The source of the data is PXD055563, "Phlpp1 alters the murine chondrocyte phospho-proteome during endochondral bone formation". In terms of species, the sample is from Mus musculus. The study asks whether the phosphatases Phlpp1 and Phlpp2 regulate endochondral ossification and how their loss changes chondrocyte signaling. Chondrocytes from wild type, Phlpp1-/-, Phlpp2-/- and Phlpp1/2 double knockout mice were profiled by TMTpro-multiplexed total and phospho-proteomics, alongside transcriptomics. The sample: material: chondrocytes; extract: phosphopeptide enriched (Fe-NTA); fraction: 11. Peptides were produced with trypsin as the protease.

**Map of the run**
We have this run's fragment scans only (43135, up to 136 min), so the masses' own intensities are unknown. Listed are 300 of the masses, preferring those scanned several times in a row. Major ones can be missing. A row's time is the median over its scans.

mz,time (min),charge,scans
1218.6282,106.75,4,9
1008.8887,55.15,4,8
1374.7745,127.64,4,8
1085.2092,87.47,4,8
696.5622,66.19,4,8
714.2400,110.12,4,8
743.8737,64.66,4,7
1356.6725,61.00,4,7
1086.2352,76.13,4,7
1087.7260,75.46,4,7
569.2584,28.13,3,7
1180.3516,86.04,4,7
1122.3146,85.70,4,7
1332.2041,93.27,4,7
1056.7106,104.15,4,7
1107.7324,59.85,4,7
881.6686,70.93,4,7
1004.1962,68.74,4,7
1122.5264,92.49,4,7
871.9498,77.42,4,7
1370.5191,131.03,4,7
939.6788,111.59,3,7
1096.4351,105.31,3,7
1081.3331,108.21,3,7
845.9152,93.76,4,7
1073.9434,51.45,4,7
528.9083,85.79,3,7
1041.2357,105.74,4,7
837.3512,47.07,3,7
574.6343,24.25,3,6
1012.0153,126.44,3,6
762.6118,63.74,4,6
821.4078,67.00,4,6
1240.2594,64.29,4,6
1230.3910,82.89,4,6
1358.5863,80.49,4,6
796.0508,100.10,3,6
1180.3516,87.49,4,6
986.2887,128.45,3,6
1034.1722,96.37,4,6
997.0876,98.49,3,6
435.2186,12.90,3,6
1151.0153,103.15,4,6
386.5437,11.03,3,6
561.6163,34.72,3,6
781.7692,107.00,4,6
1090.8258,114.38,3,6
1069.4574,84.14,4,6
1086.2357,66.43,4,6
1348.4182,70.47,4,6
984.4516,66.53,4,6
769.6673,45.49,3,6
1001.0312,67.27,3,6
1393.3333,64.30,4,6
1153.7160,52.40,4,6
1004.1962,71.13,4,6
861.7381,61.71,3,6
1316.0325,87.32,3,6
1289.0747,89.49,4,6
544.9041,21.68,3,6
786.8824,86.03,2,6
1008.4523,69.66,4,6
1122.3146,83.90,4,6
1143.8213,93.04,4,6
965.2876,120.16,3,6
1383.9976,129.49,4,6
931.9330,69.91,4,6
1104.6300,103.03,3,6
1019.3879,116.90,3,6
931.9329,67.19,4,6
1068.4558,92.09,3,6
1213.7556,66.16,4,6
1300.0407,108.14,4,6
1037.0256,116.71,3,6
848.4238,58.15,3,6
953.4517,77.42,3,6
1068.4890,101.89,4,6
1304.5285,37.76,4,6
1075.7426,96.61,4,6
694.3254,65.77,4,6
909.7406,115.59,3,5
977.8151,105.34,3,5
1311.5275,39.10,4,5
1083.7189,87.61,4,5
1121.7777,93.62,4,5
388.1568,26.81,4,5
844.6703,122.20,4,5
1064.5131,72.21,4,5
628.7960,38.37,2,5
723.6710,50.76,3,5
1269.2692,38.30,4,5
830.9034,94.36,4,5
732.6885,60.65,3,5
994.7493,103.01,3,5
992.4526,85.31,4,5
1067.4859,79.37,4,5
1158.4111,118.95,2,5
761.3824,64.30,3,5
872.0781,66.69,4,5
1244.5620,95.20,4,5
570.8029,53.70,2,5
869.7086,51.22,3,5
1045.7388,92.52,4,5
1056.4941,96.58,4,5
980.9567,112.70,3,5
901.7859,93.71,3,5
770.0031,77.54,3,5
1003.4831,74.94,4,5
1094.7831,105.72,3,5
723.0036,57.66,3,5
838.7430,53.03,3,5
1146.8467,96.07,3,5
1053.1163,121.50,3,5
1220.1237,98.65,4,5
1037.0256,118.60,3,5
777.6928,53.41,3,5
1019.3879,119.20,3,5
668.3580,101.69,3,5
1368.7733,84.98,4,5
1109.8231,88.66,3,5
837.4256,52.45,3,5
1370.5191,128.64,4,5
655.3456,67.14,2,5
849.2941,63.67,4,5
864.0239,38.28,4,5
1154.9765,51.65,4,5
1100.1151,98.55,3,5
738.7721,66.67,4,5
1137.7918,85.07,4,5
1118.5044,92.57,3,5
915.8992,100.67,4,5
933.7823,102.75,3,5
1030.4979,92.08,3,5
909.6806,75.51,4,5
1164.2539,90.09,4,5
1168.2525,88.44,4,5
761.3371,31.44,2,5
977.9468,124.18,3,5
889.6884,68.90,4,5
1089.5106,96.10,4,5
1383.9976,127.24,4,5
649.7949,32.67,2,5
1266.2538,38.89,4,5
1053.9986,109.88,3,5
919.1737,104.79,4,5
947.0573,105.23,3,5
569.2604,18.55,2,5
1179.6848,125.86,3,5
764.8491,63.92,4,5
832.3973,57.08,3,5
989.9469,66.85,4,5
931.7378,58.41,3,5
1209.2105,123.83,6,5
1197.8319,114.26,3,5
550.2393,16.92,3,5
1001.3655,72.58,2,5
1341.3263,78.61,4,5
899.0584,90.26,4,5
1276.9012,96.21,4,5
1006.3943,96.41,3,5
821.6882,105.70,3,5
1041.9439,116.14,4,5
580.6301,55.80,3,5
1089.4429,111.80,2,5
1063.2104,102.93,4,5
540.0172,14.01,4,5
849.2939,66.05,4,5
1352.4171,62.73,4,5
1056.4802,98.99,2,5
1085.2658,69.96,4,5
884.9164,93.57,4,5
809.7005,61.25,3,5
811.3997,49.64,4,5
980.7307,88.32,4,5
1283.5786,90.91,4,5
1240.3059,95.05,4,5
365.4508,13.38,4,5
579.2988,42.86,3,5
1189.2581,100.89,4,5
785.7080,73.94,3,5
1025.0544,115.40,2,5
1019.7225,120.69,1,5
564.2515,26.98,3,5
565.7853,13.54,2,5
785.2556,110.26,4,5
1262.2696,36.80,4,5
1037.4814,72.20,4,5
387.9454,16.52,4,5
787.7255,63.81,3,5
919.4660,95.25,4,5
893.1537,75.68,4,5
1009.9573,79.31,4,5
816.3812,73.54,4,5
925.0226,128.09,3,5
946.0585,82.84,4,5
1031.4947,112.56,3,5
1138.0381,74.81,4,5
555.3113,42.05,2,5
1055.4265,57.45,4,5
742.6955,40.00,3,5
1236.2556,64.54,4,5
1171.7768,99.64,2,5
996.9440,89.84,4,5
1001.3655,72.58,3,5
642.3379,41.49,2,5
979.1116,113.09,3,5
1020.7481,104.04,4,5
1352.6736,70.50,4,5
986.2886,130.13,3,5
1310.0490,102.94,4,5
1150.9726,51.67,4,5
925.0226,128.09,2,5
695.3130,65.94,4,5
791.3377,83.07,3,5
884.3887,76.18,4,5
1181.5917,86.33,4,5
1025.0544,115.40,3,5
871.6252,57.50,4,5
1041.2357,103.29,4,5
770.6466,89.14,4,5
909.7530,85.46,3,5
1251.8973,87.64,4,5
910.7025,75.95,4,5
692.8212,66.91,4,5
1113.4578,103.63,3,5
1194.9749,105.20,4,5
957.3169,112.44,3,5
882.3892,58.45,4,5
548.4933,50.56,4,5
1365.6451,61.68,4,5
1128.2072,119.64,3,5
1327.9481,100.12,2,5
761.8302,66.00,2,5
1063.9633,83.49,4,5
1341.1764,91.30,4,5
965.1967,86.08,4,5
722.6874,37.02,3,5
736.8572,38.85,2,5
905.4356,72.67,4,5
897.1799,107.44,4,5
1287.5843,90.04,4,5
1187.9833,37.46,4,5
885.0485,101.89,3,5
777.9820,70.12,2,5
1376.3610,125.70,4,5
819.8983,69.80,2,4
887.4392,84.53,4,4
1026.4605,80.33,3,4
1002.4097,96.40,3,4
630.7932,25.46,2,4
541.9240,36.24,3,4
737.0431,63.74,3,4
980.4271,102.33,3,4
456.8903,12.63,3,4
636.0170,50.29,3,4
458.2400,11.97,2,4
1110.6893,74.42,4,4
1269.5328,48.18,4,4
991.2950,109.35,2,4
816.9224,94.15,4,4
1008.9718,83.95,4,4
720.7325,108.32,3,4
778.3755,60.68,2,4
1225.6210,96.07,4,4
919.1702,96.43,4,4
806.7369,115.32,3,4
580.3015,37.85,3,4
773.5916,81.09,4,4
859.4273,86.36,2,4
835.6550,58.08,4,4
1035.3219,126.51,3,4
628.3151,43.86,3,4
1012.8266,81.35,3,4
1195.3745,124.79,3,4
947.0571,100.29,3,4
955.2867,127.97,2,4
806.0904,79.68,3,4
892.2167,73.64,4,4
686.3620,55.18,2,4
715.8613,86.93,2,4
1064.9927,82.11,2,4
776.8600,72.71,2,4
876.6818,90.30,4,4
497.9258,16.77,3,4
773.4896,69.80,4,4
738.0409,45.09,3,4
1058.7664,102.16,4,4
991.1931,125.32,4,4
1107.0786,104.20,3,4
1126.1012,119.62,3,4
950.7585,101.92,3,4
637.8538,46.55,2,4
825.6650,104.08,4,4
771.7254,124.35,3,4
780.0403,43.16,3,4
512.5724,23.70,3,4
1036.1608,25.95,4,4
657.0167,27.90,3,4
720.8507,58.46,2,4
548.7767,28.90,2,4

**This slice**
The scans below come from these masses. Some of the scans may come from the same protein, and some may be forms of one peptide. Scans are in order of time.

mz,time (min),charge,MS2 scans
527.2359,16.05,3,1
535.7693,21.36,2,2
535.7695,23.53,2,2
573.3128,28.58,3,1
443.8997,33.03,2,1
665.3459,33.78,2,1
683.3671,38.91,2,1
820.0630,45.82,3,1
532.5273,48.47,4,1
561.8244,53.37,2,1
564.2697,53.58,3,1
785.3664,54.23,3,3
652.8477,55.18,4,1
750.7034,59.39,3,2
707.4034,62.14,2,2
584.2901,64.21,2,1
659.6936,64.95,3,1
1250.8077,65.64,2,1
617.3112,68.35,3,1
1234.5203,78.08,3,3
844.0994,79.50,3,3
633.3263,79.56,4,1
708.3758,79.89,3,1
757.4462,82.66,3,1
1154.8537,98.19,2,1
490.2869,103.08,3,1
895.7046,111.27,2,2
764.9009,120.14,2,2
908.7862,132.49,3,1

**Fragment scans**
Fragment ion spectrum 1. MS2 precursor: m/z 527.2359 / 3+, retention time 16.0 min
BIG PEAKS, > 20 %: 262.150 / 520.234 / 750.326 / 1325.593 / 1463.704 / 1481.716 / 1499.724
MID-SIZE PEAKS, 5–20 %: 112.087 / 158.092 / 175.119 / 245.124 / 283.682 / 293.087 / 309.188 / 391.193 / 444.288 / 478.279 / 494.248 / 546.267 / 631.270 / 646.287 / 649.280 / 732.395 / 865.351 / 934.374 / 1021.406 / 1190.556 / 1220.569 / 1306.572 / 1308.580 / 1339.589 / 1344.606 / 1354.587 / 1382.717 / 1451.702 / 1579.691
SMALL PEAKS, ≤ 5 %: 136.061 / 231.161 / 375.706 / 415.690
Peaks accounted for: y1 +R (175.12), y2 +S (262.15), y3 +E (391.19), y4 +E (520.23), y5 +E (649.28), y6 +T (750.33), y7 +D (865.35), b1++ +[TMTpro]-R (231.16), b4++ +SS[Phospho]D (415.69), y1-NH3 (158.09), y2-NH3 (245.12), y5-H2O (631.27), y8-H3PO4 (934.37), y9-H3PO4 (1021.41), b3-H3PO4++ (309.19), b4-H3PO4 (732.40), b7-H3PO4++ (546.27), b8-H3PO4 (1220.57), parent (1579.69), imm. R-NH3 (112.09)
What it could be:
- [TMTpro]-RSS[Phospho]DTEEESR [moderate, 80%]
- [TMTpro]-RS[Phospho]SDTEEESR [very low, 15%]

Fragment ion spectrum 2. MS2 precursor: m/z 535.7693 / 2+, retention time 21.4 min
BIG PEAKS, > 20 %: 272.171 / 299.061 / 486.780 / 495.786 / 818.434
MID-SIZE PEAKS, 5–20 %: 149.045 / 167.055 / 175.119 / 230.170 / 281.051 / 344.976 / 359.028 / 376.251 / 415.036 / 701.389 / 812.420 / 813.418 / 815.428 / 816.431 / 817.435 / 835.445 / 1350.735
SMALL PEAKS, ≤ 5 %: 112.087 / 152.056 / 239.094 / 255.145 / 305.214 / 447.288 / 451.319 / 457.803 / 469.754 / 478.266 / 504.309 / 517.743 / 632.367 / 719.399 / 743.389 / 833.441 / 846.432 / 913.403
Peaks accounted for: y1 +R (175.12), y2 +P (272.17), b1 +[TMTpro]-A (376.25), b2 +Q (504.31), y2-NH3 (255.15), b5-H3PO4 (701.39), parent-H3PO4++ (486.78), imm. R-NH3 (112.09), tag ion (305.21)
What it could be:
- [TMTpro]-AQGS[Phospho]APR [low, 45%]
- anything else [low, 55%]

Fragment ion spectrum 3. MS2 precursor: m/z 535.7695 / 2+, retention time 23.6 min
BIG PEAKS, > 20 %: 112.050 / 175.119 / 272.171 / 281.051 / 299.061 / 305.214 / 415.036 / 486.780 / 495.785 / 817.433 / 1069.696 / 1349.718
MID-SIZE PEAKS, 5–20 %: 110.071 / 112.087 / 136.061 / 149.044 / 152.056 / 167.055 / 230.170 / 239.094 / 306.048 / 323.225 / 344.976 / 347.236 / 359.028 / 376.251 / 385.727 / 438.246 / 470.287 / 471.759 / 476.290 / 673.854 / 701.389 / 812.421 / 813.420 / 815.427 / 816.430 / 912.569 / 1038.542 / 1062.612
Peaks accounted for: y1 +R (175.12), y2 +P (272.17), b1 +[TMTpro]-A (376.25), b5-H3PO4 (701.39), parent-H3PO4++ (486.78), imm. R-NH3 (112.09), tag ion (305.21)
What it could be:
- [TMTpro]-AQGS[Phospho]APR [very low, 35%]
- anything else [moderate, 65%]

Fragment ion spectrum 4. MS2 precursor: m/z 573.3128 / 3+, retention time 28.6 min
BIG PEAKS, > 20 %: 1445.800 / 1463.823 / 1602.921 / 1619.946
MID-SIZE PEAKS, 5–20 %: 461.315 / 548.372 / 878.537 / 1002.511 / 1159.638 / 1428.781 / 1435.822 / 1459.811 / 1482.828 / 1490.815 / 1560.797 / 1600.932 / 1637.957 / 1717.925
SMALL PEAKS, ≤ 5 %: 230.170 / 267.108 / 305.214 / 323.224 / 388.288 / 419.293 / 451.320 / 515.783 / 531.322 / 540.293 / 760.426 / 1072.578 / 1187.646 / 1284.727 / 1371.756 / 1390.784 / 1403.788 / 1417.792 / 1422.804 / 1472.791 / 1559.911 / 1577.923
Peaks accounted for: y1 +K[TMTpro] (451.32), y2 +P (548.37), y5 +SSR (878.54), b1 +[TMTpro]-R (461.32), y8-H3PO4 (1159.64), b7-H3PO4 (1072.58), parent (1717.93), tag ion (305.21)
What it could be:
- [TMTpro]-RPS[Phospho]DSSRPK[TMTpro] [moderate, 75%]
- [TMTpro]-RPSDS[Phospho]SRPK[TMTpro] [very low, 10%]
- anything else [very low, 15%]

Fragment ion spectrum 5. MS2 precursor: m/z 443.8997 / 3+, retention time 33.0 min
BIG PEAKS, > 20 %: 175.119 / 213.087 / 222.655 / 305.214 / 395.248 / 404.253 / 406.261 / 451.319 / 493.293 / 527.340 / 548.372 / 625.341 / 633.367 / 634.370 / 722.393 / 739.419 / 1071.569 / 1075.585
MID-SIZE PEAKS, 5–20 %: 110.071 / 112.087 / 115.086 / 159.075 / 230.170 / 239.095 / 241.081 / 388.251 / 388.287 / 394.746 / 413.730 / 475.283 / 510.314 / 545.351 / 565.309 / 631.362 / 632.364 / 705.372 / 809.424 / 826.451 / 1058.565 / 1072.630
Peaks accounted for: y1 +R (175.12), y3++ +LR (222.66), b1 +[TMTpro]-T (406.26), b2 +S (493.29), b4 +PD (705.37), y4-H3PO4 (527.34), y6-H3PO4 (739.42), y7-H3PO4 (826.45), y7-H3PO4++ (413.73), b2-H2O (475.28), imm. R-NH3 (112.09), tag ion (305.21)
What it could be:
- [TMTpro]-TSPDT[Phospho]LRR [very high, 99%]

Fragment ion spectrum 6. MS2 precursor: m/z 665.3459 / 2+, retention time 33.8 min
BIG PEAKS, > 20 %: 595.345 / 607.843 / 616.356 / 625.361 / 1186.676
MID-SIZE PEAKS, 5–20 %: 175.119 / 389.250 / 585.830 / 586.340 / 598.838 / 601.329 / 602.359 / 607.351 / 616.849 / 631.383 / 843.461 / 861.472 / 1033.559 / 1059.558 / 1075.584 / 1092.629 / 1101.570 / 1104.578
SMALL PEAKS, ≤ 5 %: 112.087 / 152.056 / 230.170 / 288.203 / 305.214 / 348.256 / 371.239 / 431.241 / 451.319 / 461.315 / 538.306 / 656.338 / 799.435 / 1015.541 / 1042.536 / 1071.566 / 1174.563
Peaks accounted for: y1 +R (175.12), y2 +L (288.20), y3 +T (389.25), y5 +PD (601.33), b1 +[TMTpro]-R (461.32), y3-H2O (371.24), b3-H3PO4 (631.38), b5-H3PO4 (843.46), parent-H3PO4++ (616.36), parent-H2O++ (656.34), imm. R-NH3 (112.09), tag ion (305.21)
What it could be:
- [TMTpro]-RTS[Phospho]PDTLR [high, 90%]
- [TMTpro]-RT[Phospho]SPDTLR [very low, 5%]

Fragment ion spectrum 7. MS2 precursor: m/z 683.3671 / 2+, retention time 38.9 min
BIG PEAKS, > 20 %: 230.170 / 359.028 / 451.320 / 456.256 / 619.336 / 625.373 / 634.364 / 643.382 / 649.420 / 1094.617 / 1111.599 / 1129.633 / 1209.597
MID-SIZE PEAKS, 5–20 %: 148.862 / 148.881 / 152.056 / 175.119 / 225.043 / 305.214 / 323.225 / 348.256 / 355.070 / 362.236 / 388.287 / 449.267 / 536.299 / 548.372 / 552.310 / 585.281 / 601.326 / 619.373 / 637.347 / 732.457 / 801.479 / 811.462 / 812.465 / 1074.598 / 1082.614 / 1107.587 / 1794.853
Peaks accounted for: y1 +K[TMTpro] (451.32), y3 +PT (649.42), b1 +[TMTpro]-G (362.24), b2 +S (449.27), b3 +S (536.30), y4-H3PO4 (732.46), b4-H3PO4 (619.34), tag ion (305.21)
What it could be:
- [TMTpro]-GSST[Phospho]PTK[TMTpro] [high, 95%]

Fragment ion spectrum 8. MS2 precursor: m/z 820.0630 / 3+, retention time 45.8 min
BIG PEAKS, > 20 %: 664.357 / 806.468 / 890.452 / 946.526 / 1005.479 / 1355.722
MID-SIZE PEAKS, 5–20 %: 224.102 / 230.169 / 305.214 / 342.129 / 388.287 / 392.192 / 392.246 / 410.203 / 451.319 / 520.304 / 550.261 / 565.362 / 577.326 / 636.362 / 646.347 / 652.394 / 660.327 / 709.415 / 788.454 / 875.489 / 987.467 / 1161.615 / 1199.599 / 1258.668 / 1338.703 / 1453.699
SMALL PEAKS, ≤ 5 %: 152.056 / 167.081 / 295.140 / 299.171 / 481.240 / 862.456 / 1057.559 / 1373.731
Peaks accounted for: y1 +K[TMTpro] (451.32), y2 +N (565.36), y3 +S (652.39), y4 +G (709.42), y5 +P (806.47), y11 (1453.70), b1 +[TMTpro]-S (392.25), b2 +Q (520.30), b3 +G (577.33), b4 +S (664.36), b6 +PE (890.45), b7 +D (1005.48), y5-H2O (788.45), y6-H3PO4 (875.49), y7-H3PO4 (946.53), y9-H3PO4 (1161.62), y10-H3PO4 (1258.67), y11-H3PO4 (1355.72), b4-H2O (646.35), b7-H2O (987.47), a4 (636.36), a6 (862.46), int PED (342.13), int PPSQ (410.20), int PPSQA (481.24), tag ion (305.21)
What it could be:
- [TMTpro]-SQGSPEDPPSQAS[Phospho]PGSNK[TMTpro] [very high, 99%]

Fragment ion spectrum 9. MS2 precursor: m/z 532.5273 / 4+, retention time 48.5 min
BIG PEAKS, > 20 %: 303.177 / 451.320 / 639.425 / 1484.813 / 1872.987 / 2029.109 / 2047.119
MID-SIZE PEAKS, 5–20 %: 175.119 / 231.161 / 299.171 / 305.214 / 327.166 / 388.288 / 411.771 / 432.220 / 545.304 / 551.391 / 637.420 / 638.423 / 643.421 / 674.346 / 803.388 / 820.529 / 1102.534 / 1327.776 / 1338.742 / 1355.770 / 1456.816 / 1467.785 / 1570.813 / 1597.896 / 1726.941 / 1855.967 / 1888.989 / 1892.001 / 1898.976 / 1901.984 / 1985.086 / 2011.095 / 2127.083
Peaks accounted for: y1 +R (175.12), y2 +Q (303.18), y3 +E (432.22), y4 +L (545.30), y5 +E (674.35), y6 +E (803.39), y9 +PTT (1102.53), b1++ +[TMTpro]-R (231.16), b3-H3PO4 (643.42), b9-H3PO4 (1355.77), b10-H3PO4 (1484.81), b11-H3PO4 (1597.90), b12-H3PO4 (1726.94), parent (2127.08), tag ion (305.21)
What it could be:
- [TMTpro]-RLS[Phospho]QRPTTEELEQR [high, 90%]
- [TMTpro]-RLSQRPTT[Phospho]EELEQR [very low, 5%]

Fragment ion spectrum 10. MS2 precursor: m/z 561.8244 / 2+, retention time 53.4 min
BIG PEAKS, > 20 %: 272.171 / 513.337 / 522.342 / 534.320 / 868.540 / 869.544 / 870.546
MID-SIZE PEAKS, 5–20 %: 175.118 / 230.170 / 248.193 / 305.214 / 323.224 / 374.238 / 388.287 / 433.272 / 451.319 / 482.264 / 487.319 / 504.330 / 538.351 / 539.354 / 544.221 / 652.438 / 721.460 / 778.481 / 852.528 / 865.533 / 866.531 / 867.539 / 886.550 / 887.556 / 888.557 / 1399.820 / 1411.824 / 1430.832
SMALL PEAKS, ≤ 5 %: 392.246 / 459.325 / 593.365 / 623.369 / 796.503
Peaks accounted for: nothing assigned
What it could be: not identified

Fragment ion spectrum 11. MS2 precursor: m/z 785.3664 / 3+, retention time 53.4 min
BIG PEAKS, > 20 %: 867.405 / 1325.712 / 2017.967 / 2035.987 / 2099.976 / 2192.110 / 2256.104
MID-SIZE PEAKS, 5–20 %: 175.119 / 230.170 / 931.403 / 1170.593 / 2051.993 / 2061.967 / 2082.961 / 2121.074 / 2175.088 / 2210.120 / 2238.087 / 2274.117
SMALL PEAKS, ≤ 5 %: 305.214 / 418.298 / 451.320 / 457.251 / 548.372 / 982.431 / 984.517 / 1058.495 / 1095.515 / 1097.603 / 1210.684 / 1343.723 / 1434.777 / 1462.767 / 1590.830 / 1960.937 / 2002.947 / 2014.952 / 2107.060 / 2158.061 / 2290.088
Peaks accounted for: y1 +R (175.12), y7 (931.40), y7-CH4SO (867.41), y8-CH4SO (982.43), y9-CH4SO (1095.52), b7-H3PO4 (984.52), b8-H3PO4 (1097.60), b9-H3PO4 (1210.68), b10-H3PO4 (1325.71), b11-H3PO4 (1462.77), b12-H3PO4 (1590.83), tag ion (305.21)
What it could be:
- [TMTpro]-GS[Phospho]RGPENLLDHQM[Oxidation]NTER [high, 90%]

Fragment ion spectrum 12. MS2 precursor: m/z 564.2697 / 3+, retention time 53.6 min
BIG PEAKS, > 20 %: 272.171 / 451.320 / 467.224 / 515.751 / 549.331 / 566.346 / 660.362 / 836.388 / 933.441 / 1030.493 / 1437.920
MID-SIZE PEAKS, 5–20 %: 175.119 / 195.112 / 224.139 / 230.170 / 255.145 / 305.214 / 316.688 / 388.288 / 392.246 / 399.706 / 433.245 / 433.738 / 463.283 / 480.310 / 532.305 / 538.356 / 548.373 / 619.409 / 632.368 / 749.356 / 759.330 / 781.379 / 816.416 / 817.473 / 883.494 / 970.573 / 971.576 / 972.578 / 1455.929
Peaks accounted for: y1 +K[TMTpro] (451.32), y2 +D (566.35), b1 +[TMTpro]-S (392.25), b2 +A (463.28), y2-NH3 (549.33), b3-H3PO4 (532.31), b4-H3PO4 (660.36), tag ion (305.21)
What it could be:
- [TMTpro]-SAS[Phospho]QSS[Phospho]LDK[TMTpro] [low, 50%]
- [TMTpro]-SAS[Phospho]QS[Phospho]SLDK[TMTpro] [very low, 35%]
- [TMTpro]-SASQS[Phospho]S[Phospho]LDK[TMTpro] [very low, 10%]

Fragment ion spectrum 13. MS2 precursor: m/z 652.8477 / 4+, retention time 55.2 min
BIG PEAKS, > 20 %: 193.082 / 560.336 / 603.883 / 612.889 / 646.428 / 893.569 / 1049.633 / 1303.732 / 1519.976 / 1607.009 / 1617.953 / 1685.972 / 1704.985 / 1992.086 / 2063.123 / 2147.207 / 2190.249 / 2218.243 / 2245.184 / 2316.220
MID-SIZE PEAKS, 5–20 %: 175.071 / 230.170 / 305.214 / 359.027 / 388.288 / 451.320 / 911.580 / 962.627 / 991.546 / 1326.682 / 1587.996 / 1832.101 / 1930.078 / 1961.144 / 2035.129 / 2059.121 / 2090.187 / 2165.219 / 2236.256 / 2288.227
Peaks accounted for: y2 +SS (193.08), b3 +[TMTpro]-SK[TMTpro]S[Phospho] (991.55), b6 +PPK[TMTpro] (1617.95), b7 +S (1704.99), y2-H2O (175.07), b3-H3PO4 (893.57), b6-H3PO4 (1519.98), b7-H3PO4 (1607.01), tag ion (305.21)
What it could be:
- [TMTpro]-SK[TMTpro]S[Phospho]PPK[TMTpro]SPEEEGAVSS [low, 60%]
- [TMTpro]-SK[TMTpro]SPPK[TMTpro]S[Phospho]PEEEGAVSS [very low, 20%]
- [TMTpro]-S[Phospho]K[TMTpro]SPPK[TMTpro]SPEEEGAVSS [very low, 10%]

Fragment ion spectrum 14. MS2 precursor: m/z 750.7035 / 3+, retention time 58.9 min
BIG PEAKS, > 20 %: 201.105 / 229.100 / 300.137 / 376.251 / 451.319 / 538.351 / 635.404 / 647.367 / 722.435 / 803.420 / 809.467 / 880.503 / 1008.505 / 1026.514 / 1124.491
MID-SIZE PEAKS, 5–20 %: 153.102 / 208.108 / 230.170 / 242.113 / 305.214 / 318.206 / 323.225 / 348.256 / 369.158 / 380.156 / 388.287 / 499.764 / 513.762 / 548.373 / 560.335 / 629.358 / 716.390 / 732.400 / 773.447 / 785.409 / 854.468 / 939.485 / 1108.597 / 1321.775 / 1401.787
Peaks accounted for: y1 +K[TMTpro] (451.32), y2 +S (538.35), y3 +P (635.40), y3++ (318.21), y4 +S (722.44), y5 +S (809.47), y6 +A (880.50), y8 +PM (1108.60), b1 +[TMTpro]-A (376.25), b3 +PS (560.34), b4 +S (647.37), b4-H2O (629.36), b5-H2O (716.39), b6-H3PO4 (803.42), b9-H2O (1124.49), a1 (348.26), int PM-CO (201.11), int PM (229.10), int PGS (242.11), int PMA (300.14), tag ion (305.21)
What it could be:
- [TMTpro]-APSSSS[Phospho]PGSPMASSPSK[TMTpro] [moderate, 70%]
- [TMTpro]-APSSS[Phospho]SPGSPMASSPSK[TMTpro] [very low, 25%]

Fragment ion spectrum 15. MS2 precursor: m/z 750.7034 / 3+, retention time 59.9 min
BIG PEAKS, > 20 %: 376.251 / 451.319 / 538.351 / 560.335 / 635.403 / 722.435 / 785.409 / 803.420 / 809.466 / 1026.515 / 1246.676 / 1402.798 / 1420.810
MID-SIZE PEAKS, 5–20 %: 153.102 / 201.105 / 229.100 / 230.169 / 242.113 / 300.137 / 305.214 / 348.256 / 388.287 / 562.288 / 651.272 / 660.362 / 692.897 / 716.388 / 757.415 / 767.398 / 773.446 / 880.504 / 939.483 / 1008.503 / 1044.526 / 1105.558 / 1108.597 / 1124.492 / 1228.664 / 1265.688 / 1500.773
Peaks accounted for: y1 +K[TMTpro] (451.32), y2 +S (538.35), y3 +P (635.40), y4 +S (722.44), y5 +S (809.47), y6 +A (880.50), y8 +PM (1108.60), b1 +[TMTpro]-A (376.25), b3 +PS (560.34), b5-H2O (716.39), b6-H3PO4 (803.42), b9-H3PO4 (1044.53), b9-H2O (1124.49), a1 (348.26), int PM-CO (201.11), int PM (229.10), int PGS (242.11), int PMA (300.14), tag ion (305.21)
What it could be:
- [TMTpro]-APSSSS[Phospho]PGSPMASSPSK[TMTpro] [low, 55%]
- [TMTpro]-APSSS[Phospho]SPGSPMASSPSK[TMTpro] [very low, 20%]
- [TMTpro]-APSS[Phospho]SSPGSPMASSPSK[TMTpro] [very low, 20%]

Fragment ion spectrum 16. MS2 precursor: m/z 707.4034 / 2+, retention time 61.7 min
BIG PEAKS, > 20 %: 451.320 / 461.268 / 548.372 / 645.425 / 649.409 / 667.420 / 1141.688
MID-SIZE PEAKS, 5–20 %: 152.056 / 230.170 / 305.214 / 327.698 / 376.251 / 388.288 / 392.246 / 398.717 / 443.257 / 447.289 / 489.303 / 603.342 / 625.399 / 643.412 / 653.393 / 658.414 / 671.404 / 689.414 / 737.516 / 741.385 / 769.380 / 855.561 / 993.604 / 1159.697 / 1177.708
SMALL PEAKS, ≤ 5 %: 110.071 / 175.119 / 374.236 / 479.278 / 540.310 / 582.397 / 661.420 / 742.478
Peaks accounted for: y1 +K[TMTpro] (451.32), y2 +P (548.37), y3 +P (645.43), y5 +PL (855.56), b1 +[TMTpro]-S (392.25), b4 +S[Phospho]PL (769.38), b2-H3PO4 (461.27), b4-H3PO4 (671.40), a4 (741.39), parent-H3PO4++ (658.41), tag ion (305.21)
What it could be:
- [TMTpro]-SS[Phospho]PLPPK[TMTpro] [high, 85%]
- anything else [very low, 15%]

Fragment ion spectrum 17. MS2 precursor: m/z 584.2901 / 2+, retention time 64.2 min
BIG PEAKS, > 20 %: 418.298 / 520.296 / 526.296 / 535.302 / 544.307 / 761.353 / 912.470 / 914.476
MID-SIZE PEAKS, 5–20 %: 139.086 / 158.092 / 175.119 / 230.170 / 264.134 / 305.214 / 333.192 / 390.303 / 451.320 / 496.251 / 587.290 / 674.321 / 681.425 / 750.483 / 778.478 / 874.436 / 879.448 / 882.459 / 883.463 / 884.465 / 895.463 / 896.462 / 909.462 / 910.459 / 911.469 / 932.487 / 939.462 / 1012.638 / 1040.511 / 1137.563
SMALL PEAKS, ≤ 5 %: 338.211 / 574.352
Peaks accounted for: y1 +R (175.12), y4 +FSS (496.25), b1 +[TMTpro]-L (418.30), y1-NH3 (158.09), b3-H3PO4 (574.35), a1 (390.30), parent-H3PO4++ (535.30), tag ion (305.21)
What it could be:
- [TMTpro]-LSS[Phospho]FSSR [moderate, 70%]
- [TMTpro]-LS[Phospho]SFSSR [very low, 20%]

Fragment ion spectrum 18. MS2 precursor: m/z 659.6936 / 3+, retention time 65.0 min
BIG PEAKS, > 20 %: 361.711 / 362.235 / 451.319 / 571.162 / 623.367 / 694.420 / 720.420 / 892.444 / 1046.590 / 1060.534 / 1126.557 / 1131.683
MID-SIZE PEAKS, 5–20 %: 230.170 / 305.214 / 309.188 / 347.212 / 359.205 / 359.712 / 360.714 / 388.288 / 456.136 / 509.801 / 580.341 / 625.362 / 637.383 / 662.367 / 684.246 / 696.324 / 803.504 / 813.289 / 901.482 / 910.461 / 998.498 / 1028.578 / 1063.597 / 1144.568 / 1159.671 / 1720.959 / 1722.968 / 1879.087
Peaks accounted for: y1 +K[TMTpro] (451.32), y3 +GD (623.37), y4 +P (720.42), y4++ (360.71), b7 (1144.57), b3-H3PO4++ (309.19), b4-H3PO4++ (359.71), b6-H2O (998.50), b7-H3PO4 (1046.59), b7-H2O (1126.56), b8-H3PO4 (1159.67), b8-H3PO4++ (580.34), tag ion (305.21)
What it could be:
- [TMTpro]-RSS[Phospho]TLSQLPGDK[TMTpro] [low, 55%]
- [TMTpro]-RS[Phospho]STLSQLPGDK[TMTpro] [very low, 35%]
- [TMTpro]-RSST[Phospho]LSQLPGDK[TMTpro] [very low, 5%]

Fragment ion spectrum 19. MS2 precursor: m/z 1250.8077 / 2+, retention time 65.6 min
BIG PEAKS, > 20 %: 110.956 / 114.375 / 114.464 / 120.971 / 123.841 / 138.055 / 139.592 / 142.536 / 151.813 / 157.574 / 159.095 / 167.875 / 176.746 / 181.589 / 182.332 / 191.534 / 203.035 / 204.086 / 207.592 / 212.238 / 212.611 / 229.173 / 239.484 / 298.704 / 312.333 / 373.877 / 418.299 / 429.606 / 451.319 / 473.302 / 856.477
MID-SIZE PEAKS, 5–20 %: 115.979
Peaks accounted for: nothing assigned
What it could be: unknown

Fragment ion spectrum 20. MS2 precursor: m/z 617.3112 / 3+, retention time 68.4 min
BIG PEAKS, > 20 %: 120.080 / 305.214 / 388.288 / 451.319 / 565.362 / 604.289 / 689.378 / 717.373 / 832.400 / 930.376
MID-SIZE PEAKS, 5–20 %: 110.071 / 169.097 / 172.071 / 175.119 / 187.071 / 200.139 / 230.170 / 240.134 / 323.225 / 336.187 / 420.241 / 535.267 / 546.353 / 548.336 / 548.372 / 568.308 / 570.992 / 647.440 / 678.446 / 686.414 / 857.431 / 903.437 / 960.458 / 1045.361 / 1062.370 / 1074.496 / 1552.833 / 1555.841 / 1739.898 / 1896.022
Peaks accounted for: y1 +K[TMTpro] (451.32), y2 +N (565.36), y3 +L (678.45), b1 +[TMTpro]-D (420.24), b2 +D (535.27), b5 +S[Phospho]LD (930.38), y2-NH3 (548.34), b3-H3PO4 (604.29), b4-H3PO4 (717.37), b5-H3PO4 (832.40), b6-H3PO4 (903.44), b7-H3PO4 (960.46), b8-H3PO4 (1074.50), int GN (172.07), int DA (187.07), tag ion (305.21)
What it could be:
- [TMTpro]-DDS[Phospho]LDAGNLNK[TMTpro] [very high, 99%]

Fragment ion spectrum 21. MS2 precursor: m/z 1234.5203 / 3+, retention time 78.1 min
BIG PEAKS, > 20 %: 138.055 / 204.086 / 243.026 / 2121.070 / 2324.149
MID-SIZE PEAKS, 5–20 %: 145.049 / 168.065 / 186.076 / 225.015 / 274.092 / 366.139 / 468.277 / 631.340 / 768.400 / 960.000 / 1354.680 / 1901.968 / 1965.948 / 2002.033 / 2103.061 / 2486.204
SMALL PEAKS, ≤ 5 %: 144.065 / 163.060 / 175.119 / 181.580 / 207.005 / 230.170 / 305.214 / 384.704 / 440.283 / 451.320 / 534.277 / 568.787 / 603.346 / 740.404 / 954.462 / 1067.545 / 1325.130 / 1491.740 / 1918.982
Peaks accounted for: nothing assigned
What it could be: unidentified

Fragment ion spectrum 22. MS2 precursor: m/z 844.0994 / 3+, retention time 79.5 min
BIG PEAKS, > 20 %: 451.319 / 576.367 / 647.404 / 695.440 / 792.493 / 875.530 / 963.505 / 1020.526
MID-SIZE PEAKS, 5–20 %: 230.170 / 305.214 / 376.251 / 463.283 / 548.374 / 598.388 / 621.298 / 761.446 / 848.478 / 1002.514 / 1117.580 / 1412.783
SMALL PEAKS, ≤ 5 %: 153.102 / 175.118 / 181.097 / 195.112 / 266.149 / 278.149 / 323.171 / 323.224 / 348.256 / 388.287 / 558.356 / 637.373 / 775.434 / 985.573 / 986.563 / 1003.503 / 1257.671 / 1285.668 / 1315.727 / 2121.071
Peaks accounted for: y1 +K[TMTpro] (451.32), y2 +F (598.39), y3 +P (695.44), y4 +P (792.49), b1 +[TMTpro]-A (376.25), b2 +S (463.28), b3 +I (576.37), b4 +A (647.40), b5 +N (761.45), b6 +S (848.48), b7 +D (963.51), b8 +G (1020.53), b9 +P (1117.58), b11 +PA (1285.67), y5-H3PO4 (875.53), y10-H3PO4 (1315.73), y11-H3PO4 (1412.78), b3-H2O (558.36), b8-H2O (1002.51), b8-NH3 (1003.50), a1 (348.26), a3 (548.37), a11 (1257.67), int PP (195.11), int PPA (266.15), int GPPA (323.17), tag ion (305.21)
What it could be:
- [TMTpro]-ASIANSDGPPAGSQT[Phospho]PPFK[TMTpro] [high, 95%]
- [TMTpro]-ASIANSDGPPAGS[Phospho]QTPPFK[TMTpro] [very low, 5%]

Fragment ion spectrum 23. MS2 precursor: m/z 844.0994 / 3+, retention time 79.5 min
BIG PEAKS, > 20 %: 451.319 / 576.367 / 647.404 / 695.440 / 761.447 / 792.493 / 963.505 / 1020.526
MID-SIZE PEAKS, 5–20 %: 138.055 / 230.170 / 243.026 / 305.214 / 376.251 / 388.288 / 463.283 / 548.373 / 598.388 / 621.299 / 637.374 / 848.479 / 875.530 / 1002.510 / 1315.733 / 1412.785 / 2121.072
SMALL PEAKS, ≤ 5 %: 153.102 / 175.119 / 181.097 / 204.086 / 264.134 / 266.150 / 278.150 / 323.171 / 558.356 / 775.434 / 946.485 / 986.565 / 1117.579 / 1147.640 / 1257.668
Same precursor as scan 22 and at about the same time. The peaks in common include scan 22's b6, b7, b8, b9, y1, y2, y3 and y4.
Peaks accounted for: y1 +K[TMTpro] (451.32), y2 +F (598.39), y3 +P (695.44), y4 +P (792.49), b1 +[TMTpro]-A (376.25), b2 +S (463.28), b3 +I (576.37), b4 +A (647.40), b5 +N (761.45), b6 +S (848.48), b7 +D (963.51), b8 +G (1020.53), b9 +P (1117.58), y5-H3PO4 (875.53), y8-H3PO4 (1147.64), y10-H3PO4 (1315.73), y11-H3PO4 (1412.79), b3-H2O (558.36), b7-NH3 (946.49), b8-H2O (1002.51), a3 (548.37), int PPA (266.15), int GPPA (323.17), tag ion (305.21)
What it could be:
- [TMTpro]-ASIANSDGPPAGSQT[Phospho]PPFK[TMTpro] [high, 90%]
- [TMTpro]-ASIANSDGPPAGS[Phospho]QTPPFK[TMTpro] [very low, 5%]

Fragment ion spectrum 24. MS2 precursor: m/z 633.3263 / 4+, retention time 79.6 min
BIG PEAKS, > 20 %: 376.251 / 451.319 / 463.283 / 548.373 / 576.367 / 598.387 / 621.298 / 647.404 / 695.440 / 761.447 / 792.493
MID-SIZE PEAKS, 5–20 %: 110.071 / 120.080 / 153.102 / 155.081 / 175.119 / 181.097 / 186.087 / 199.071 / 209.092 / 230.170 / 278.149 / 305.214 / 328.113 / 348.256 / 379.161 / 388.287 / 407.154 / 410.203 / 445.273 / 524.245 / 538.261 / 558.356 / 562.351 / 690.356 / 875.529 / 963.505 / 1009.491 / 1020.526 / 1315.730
Same neutral mass as scan 22, at another charge and at about the same time. Shared peaks include that scan's b4, b5, b7, b8, y1, y2, y3 and y4.
Peaks accounted for: y1 +K[TMTpro] (451.32), y2 +F (598.39), y3 +P (695.44), y4 +P (792.49), b1 +[TMTpro]-A (376.25), b2 +S (463.28), b3 +I (576.37), b4 +A (647.40), b5 +N (761.45), b7 +SD (963.51), b8 +G (1020.53), y5-H3PO4 (875.53), y10-H3PO4 (1315.73), b2-H2O (445.27), b3-H2O (558.36), a1 (348.26), a3 (548.37), int GP (155.08), int AN (186.09), int PPAGS (410.20), int PPAGSQ (538.26), imm. F (120.08), tag ion (305.21)
What it could be:
- [TMTpro]-ASIANSDGPPAGSQT[Phospho]PPFK[TMTpro] [high, 90%]
- [TMTpro]-ASIANSDGPPAGS[Phospho]QTPPFK[TMTpro] [very low, 10%]

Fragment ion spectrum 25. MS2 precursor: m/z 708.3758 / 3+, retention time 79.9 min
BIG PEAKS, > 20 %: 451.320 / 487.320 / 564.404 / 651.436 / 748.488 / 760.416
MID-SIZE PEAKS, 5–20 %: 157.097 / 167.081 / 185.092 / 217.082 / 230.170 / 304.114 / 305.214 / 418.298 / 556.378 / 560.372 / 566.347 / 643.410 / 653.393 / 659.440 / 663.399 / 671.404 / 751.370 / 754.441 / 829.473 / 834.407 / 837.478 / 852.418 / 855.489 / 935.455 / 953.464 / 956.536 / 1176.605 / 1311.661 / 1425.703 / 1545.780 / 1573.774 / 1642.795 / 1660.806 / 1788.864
Peaks accounted for: y1 +K[TMTpro] (451.32), y2 +L (564.40), y3 +S (651.44), y4 +P (748.49), b1 +[TMTpro]-L (418.30), b2-H3PO4 (487.32), b4-H3PO4 (671.40), b4-H2O (751.37), b5-H2O (852.42), b6-H2O (953.46), b9-H3PO4 (1176.61), int PS-CO (157.10), int PS-H2O (167.08), int PS (185.09), int DT (217.08), int TSD (304.11), tag ion (305.21)
What it could be:
- [TMTpro]-LS[Phospho]PSTTTSDTPSLK[TMTpro] [very high, 99%]

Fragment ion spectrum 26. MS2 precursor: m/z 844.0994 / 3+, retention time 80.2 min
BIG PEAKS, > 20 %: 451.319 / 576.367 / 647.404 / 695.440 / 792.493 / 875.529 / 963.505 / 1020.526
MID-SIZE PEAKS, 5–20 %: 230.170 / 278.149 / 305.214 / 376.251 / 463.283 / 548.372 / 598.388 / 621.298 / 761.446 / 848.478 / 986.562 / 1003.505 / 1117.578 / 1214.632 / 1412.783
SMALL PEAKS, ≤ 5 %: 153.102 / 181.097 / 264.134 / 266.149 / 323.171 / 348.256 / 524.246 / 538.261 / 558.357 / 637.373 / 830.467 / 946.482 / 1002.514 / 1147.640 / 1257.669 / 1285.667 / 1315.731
The same precursor as scan 22. Recurring here: that scan's b7, b8, b9, b11, y1, y2, y3 and y4.
Peaks accounted for: y1 +K[TMTpro] (451.32), y2 +F (598.39), y3 +P (695.44), y4 +P (792.49), b1 +[TMTpro]-A (376.25), b2 +S (463.28), b3 +I (576.37), b4 +A (647.40), b5 +N (761.45), b6 +S (848.48), b7 +D (963.51), b8 +G (1020.53), b9 +P (1117.58), b10 +P (1214.63), b11 +A (1285.67), y5-H3PO4 (875.53), y8-H3PO4 (1147.64), y10-H3PO4 (1315.73), y11-H3PO4 (1412.78), b3-H2O (558.36), b6-H2O (830.47), b7-NH3 (946.48), b8-H2O (1002.51), b8-NH3 (1003.51), a1 (348.26), a3 (548.37), a11 (1257.67), int PPA (266.15), int GPPA (323.17), int PPAGSQ (538.26), tag ion (305.21)
What it could be:
- [TMTpro]-ASIANSDGPPAGSQT[Phospho]PPFK[TMTpro] [high, 90%]
- [TMTpro]-ASIANSDGPPAGS[Phospho]QTPPFK[TMTpro] [very low, 5%]

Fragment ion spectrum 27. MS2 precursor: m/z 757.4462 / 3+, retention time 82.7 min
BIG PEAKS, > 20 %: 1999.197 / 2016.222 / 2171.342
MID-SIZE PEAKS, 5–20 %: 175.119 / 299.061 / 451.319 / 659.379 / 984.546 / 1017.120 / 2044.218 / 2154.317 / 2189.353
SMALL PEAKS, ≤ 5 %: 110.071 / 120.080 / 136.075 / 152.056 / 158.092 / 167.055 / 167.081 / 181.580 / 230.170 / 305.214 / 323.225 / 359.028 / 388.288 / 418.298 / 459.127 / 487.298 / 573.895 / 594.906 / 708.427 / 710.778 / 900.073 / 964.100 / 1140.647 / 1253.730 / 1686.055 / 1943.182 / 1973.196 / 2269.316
Peaks accounted for: y1 +R (175.12), y4 +LQA (487.30), y9 (984.55), y10 +R (1140.65), y11 +L (1253.73), y1-NH3 (158.09), b5-H3PO4++ (594.91), b10-H3PO4 (1686.06), b11-H3PO4++ (900.07), b12-H3PO4++ (964.10), tag ion (305.21)
What it could be:
- [TMTpro]-K[TMTpro]LS[Phospho]LRPTVAELQAR [high, 90%]

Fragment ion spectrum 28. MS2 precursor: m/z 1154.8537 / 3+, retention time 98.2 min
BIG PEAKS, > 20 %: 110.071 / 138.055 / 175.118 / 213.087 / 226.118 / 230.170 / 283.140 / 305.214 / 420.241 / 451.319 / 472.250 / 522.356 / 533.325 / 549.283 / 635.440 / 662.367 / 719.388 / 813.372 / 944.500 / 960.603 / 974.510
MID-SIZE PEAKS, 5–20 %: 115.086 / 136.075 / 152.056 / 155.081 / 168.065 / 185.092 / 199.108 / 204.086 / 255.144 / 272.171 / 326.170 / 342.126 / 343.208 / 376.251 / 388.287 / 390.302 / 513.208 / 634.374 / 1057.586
Peaks accounted for: y1 +R (175.12), y2 +P (272.17), y3 +A (343.21), y4 +E (472.25), y7 +PED (813.37), b1 +[TMTpro]-D (420.24), b2 +E (549.28), b3 +L (662.37), b4 +G (719.39), b6 +PQ (944.50), b7 +L (1057.59), y2-NH3 (255.14), a3 (634.37), int GP (155.08), int PQ (226.12), int GPQ (283.14), tag ion (305.21)
What it could be:
- [TMTpro]-DELGPQLLT[Phospho]PGQM[Oxidation]GDSSESFSAPEDEAPR at M+2 [low, 45%]
- [TMTpro]-DELGPQLLT[Phospho]P[Oxidation]GQMGDSSESFSAPEDEAPR at M+2 [very low, 30%]
- anything else [very low, 25%]

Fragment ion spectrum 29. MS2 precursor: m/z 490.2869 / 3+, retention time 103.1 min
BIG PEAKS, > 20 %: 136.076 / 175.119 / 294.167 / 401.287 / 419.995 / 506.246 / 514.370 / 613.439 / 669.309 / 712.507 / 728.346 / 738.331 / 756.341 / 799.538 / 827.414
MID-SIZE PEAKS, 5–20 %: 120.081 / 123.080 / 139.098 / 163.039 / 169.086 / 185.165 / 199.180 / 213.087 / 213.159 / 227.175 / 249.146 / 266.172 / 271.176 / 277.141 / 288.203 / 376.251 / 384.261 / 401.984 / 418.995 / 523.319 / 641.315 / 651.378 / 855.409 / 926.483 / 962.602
Peaks accounted for: y1 +R (175.12), y2 +L (288.20), y3 +L (401.29), y4 +L (514.37), y5 +V (613.44), y2-NH3 (271.18), y3-NH3 (384.26)
What it could be:
- [TMTpro]-LT[Phospho]QEVLLLR [very high, 98%]

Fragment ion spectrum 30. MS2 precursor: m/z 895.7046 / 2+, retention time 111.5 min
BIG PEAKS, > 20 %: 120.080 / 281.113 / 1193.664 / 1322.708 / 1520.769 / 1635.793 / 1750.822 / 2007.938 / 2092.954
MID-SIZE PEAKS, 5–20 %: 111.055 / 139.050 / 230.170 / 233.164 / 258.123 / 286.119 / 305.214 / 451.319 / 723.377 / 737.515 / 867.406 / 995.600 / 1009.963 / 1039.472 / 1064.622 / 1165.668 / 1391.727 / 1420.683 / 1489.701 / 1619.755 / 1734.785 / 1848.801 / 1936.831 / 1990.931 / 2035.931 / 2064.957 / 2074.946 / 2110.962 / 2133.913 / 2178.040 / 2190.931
Peaks accounted for: nothing assigned
What it could be: no reliable match

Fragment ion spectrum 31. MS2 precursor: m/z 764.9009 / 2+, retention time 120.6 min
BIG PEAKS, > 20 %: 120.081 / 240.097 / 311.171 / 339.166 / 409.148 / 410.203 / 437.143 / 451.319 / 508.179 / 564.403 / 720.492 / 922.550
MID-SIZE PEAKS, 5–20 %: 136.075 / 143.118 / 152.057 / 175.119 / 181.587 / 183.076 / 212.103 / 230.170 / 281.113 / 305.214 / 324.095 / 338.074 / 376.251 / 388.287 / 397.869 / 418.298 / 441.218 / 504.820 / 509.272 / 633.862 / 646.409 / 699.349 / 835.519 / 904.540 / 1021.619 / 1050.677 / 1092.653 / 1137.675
Peaks accounted for: y1 +K[TMTpro] (451.32), y2 +I (564.40), y4 +GV (720.49), y5 +D (835.52), y6 +S (922.55), y7 +V (1021.62), y8 +A (1092.65), b3 +[Acetyl]-AS[Phospho]G (338.07), b4 +V (437.14), b5 +A (508.18), y6-H2O (904.54), b2-H3PO4 (183.08), b3-H3PO4 (240.10), b4-H3PO4 (339.17), b5-H3PO4 (410.20), b6-H3PO4 (509.27), a4 (409.15), int S[Phospho]GV (324.10), tag ion (305.21)
What it could be:
- [Acetyl]-AS[Phospho]GVAVSDGVIK[TMTpro] [very high, 99%]

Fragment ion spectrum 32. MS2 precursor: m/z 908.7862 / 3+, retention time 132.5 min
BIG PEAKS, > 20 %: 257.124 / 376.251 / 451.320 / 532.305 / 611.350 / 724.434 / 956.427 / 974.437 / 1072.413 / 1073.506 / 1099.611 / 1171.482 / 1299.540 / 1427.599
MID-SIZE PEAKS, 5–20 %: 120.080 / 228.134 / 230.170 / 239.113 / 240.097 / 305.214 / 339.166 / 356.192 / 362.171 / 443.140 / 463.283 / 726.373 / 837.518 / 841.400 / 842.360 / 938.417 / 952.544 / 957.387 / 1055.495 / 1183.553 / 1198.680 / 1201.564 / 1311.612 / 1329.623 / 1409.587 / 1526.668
Peaks accounted for: y1 +K[TMTpro] (451.32), y2 +C[Carbamidomethyl] (611.35), y3 +I (724.43), y4 +L (837.52), y5 +D (952.54), y6 +F (1099.61), y7 +V (1198.68), b1 +[TMTpro]-A (376.25), b2 +S (463.28), b5 +S[Phospho]PD (842.36), b6 +D (957.39), b7 +D (1072.41), b8 +V (1171.48), b9 +Q (1299.54), b10 +Q (1427.60), b11 +V (1526.67), b3-H3PO4 (532.31), b7-H3PO4 (974.44), b8-H3PO4 (1073.51), b9-H3PO4 (1201.56), b10-H3PO4 (1329.62), b10-H2O (1409.59), int VQ (228.13), int QQ (257.12), int VQQ (356.19), int VFD (362.17), int PDDD (443.14), imm. F (120.08), tag ion (305.21)
What it could be:
- [TMTpro]-ASS[Phospho]PDDDVQQVVFDLIC[Carbamidomethyl]K[TMTpro] [very high, 98%]

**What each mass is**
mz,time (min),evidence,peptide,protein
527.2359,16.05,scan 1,[TMTpro]-RSS[Phospho]DTEEESR (site uncertain),Rsrc1
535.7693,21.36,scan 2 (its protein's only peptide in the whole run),[TMTpro]-AQGS[Phospho]APR (only a guess),"Klhdc7b, if the peptide is right (rests on one peptide)"
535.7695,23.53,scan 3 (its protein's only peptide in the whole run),[TMTpro]-AQGS[Phospho]APR (only a guess),"Klhdc7b, if the peptide is right (rests on one peptide)"
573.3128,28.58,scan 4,[TMTpro]-RPS[Phospho]DSSRPK[TMTpro] (site uncertain),Snw1
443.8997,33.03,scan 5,[TMTpro]-TSPDT[Phospho]LRR,Srsf2
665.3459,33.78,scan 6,[TMTpro]-RTS[Phospho]PDTLR (site uncertain),Srsf2
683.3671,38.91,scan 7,[TMTpro]-GSST[Phospho]PTK[TMTpro],Spag9
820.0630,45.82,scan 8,[TMTpro]-SQGSPEDPPSQAS[Phospho]PGSNK[TMTpro],Gmip
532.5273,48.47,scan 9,[TMTpro]-RLS[Phospho]QRPTTEELEQR (site uncertain),Phactr2
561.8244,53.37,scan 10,unlabelled,-
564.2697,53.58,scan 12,[TMTpro]-SAS[Phospho]QSS[Phospho]LDK[TMTpro] (site uncertain),Spag9
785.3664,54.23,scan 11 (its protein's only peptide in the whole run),[TMTpro]-GS[Phospho]RGPENLLDHQM[Oxidation]NTER,Mia2 (rests on one peptide)
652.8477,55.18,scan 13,[TMTpro]-SK[TMTpro]S[Phospho]PPK[TMTpro]SPEEEGAVSS (site uncertain),Srsf2
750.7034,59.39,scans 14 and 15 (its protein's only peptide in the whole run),[TMTpro]-APSSSS[Phospho]PGSPMASSPSK[TMTpro] (site uncertain),Gbf1 (rests on one peptide)
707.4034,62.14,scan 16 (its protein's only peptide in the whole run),[TMTpro]-SS[Phospho]PLPPK[TMTpro],Apbb1ip (or a close relative) (rests on one peptide)
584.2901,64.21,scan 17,[TMTpro]-LSS[Phospho]FSSR (site uncertain),Asap1
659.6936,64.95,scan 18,[TMTpro]-RSS[Phospho]TLSQLPGDK[TMTpro] (site uncertain),Spag9
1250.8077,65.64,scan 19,unlabelled,-
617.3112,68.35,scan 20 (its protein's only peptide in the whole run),[TMTpro]-DDS[Phospho]LDAGNLNK[TMTpro],Mdn1 (rests on one peptide)
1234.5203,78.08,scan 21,unlabelled,-
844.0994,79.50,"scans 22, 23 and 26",[TMTpro]-ASIANSDGPPAGSQT[Phospho]PPFK[TMTpro] (site uncertain),Phactr2
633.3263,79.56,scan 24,[TMTpro]-ASIANSDGPPAGSQT[Phospho]PPFK[TMTpro] (site uncertain),Phactr2
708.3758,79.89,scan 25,[TMTpro]-LS[Phospho]PSTTTSDTPSLK[TMTpro],Phactr2
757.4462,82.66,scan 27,[TMTpro]-K[TMTpro]LS[Phospho]LRPTVAELQAR,Phactr2
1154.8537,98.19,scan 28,[TMTpro]-DELGPQLLT[Phospho]PGQM[Oxidation]GDSSESFSAPEDEAPR at M+2 (only a guess),"Phactr2, if the peptide is right"
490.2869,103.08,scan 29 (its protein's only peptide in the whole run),[TMTpro]-LT[Phospho]QEVLLLR,Pde4dip (rests on one peptide)
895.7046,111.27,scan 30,unlabelled,-
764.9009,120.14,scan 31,[Acetyl]-AS[Phospho]GVAVSDGVIK[TMTpro],Cfl1
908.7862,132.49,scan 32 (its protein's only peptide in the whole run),[TMTpro]-ASS[Phospho]PDDDVQQVVFDLIC[Carbamidomethyl]K[TMTpro],Dop1a (rests on one peptide)

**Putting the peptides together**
- Scans 5, 6 and 13: 3 peptides of Serine/arginine-rich splicing factor 2 (Srsf2, Q62093). These scans cover residues 24-32 and 206-221 of its 221 residues.
- Scans 7, 12 and 18: 3 peptides of C-Jun-amino-terminal kinase-interacting protein 4 (Spag9, Q58A65). These scans cover residues 362-368, 592-603 and 728-736 of its 1321 residues.
- Scans 9, 22, 23, 24, 25, 26 and 27: 4 peptides of Phosphatase and actin regulator (Phactr2, Q91VK6). These scans cover residues 128-146, 320-333, 559-572 and 597-610 of its 673 residues. Scan 28 may belong here too.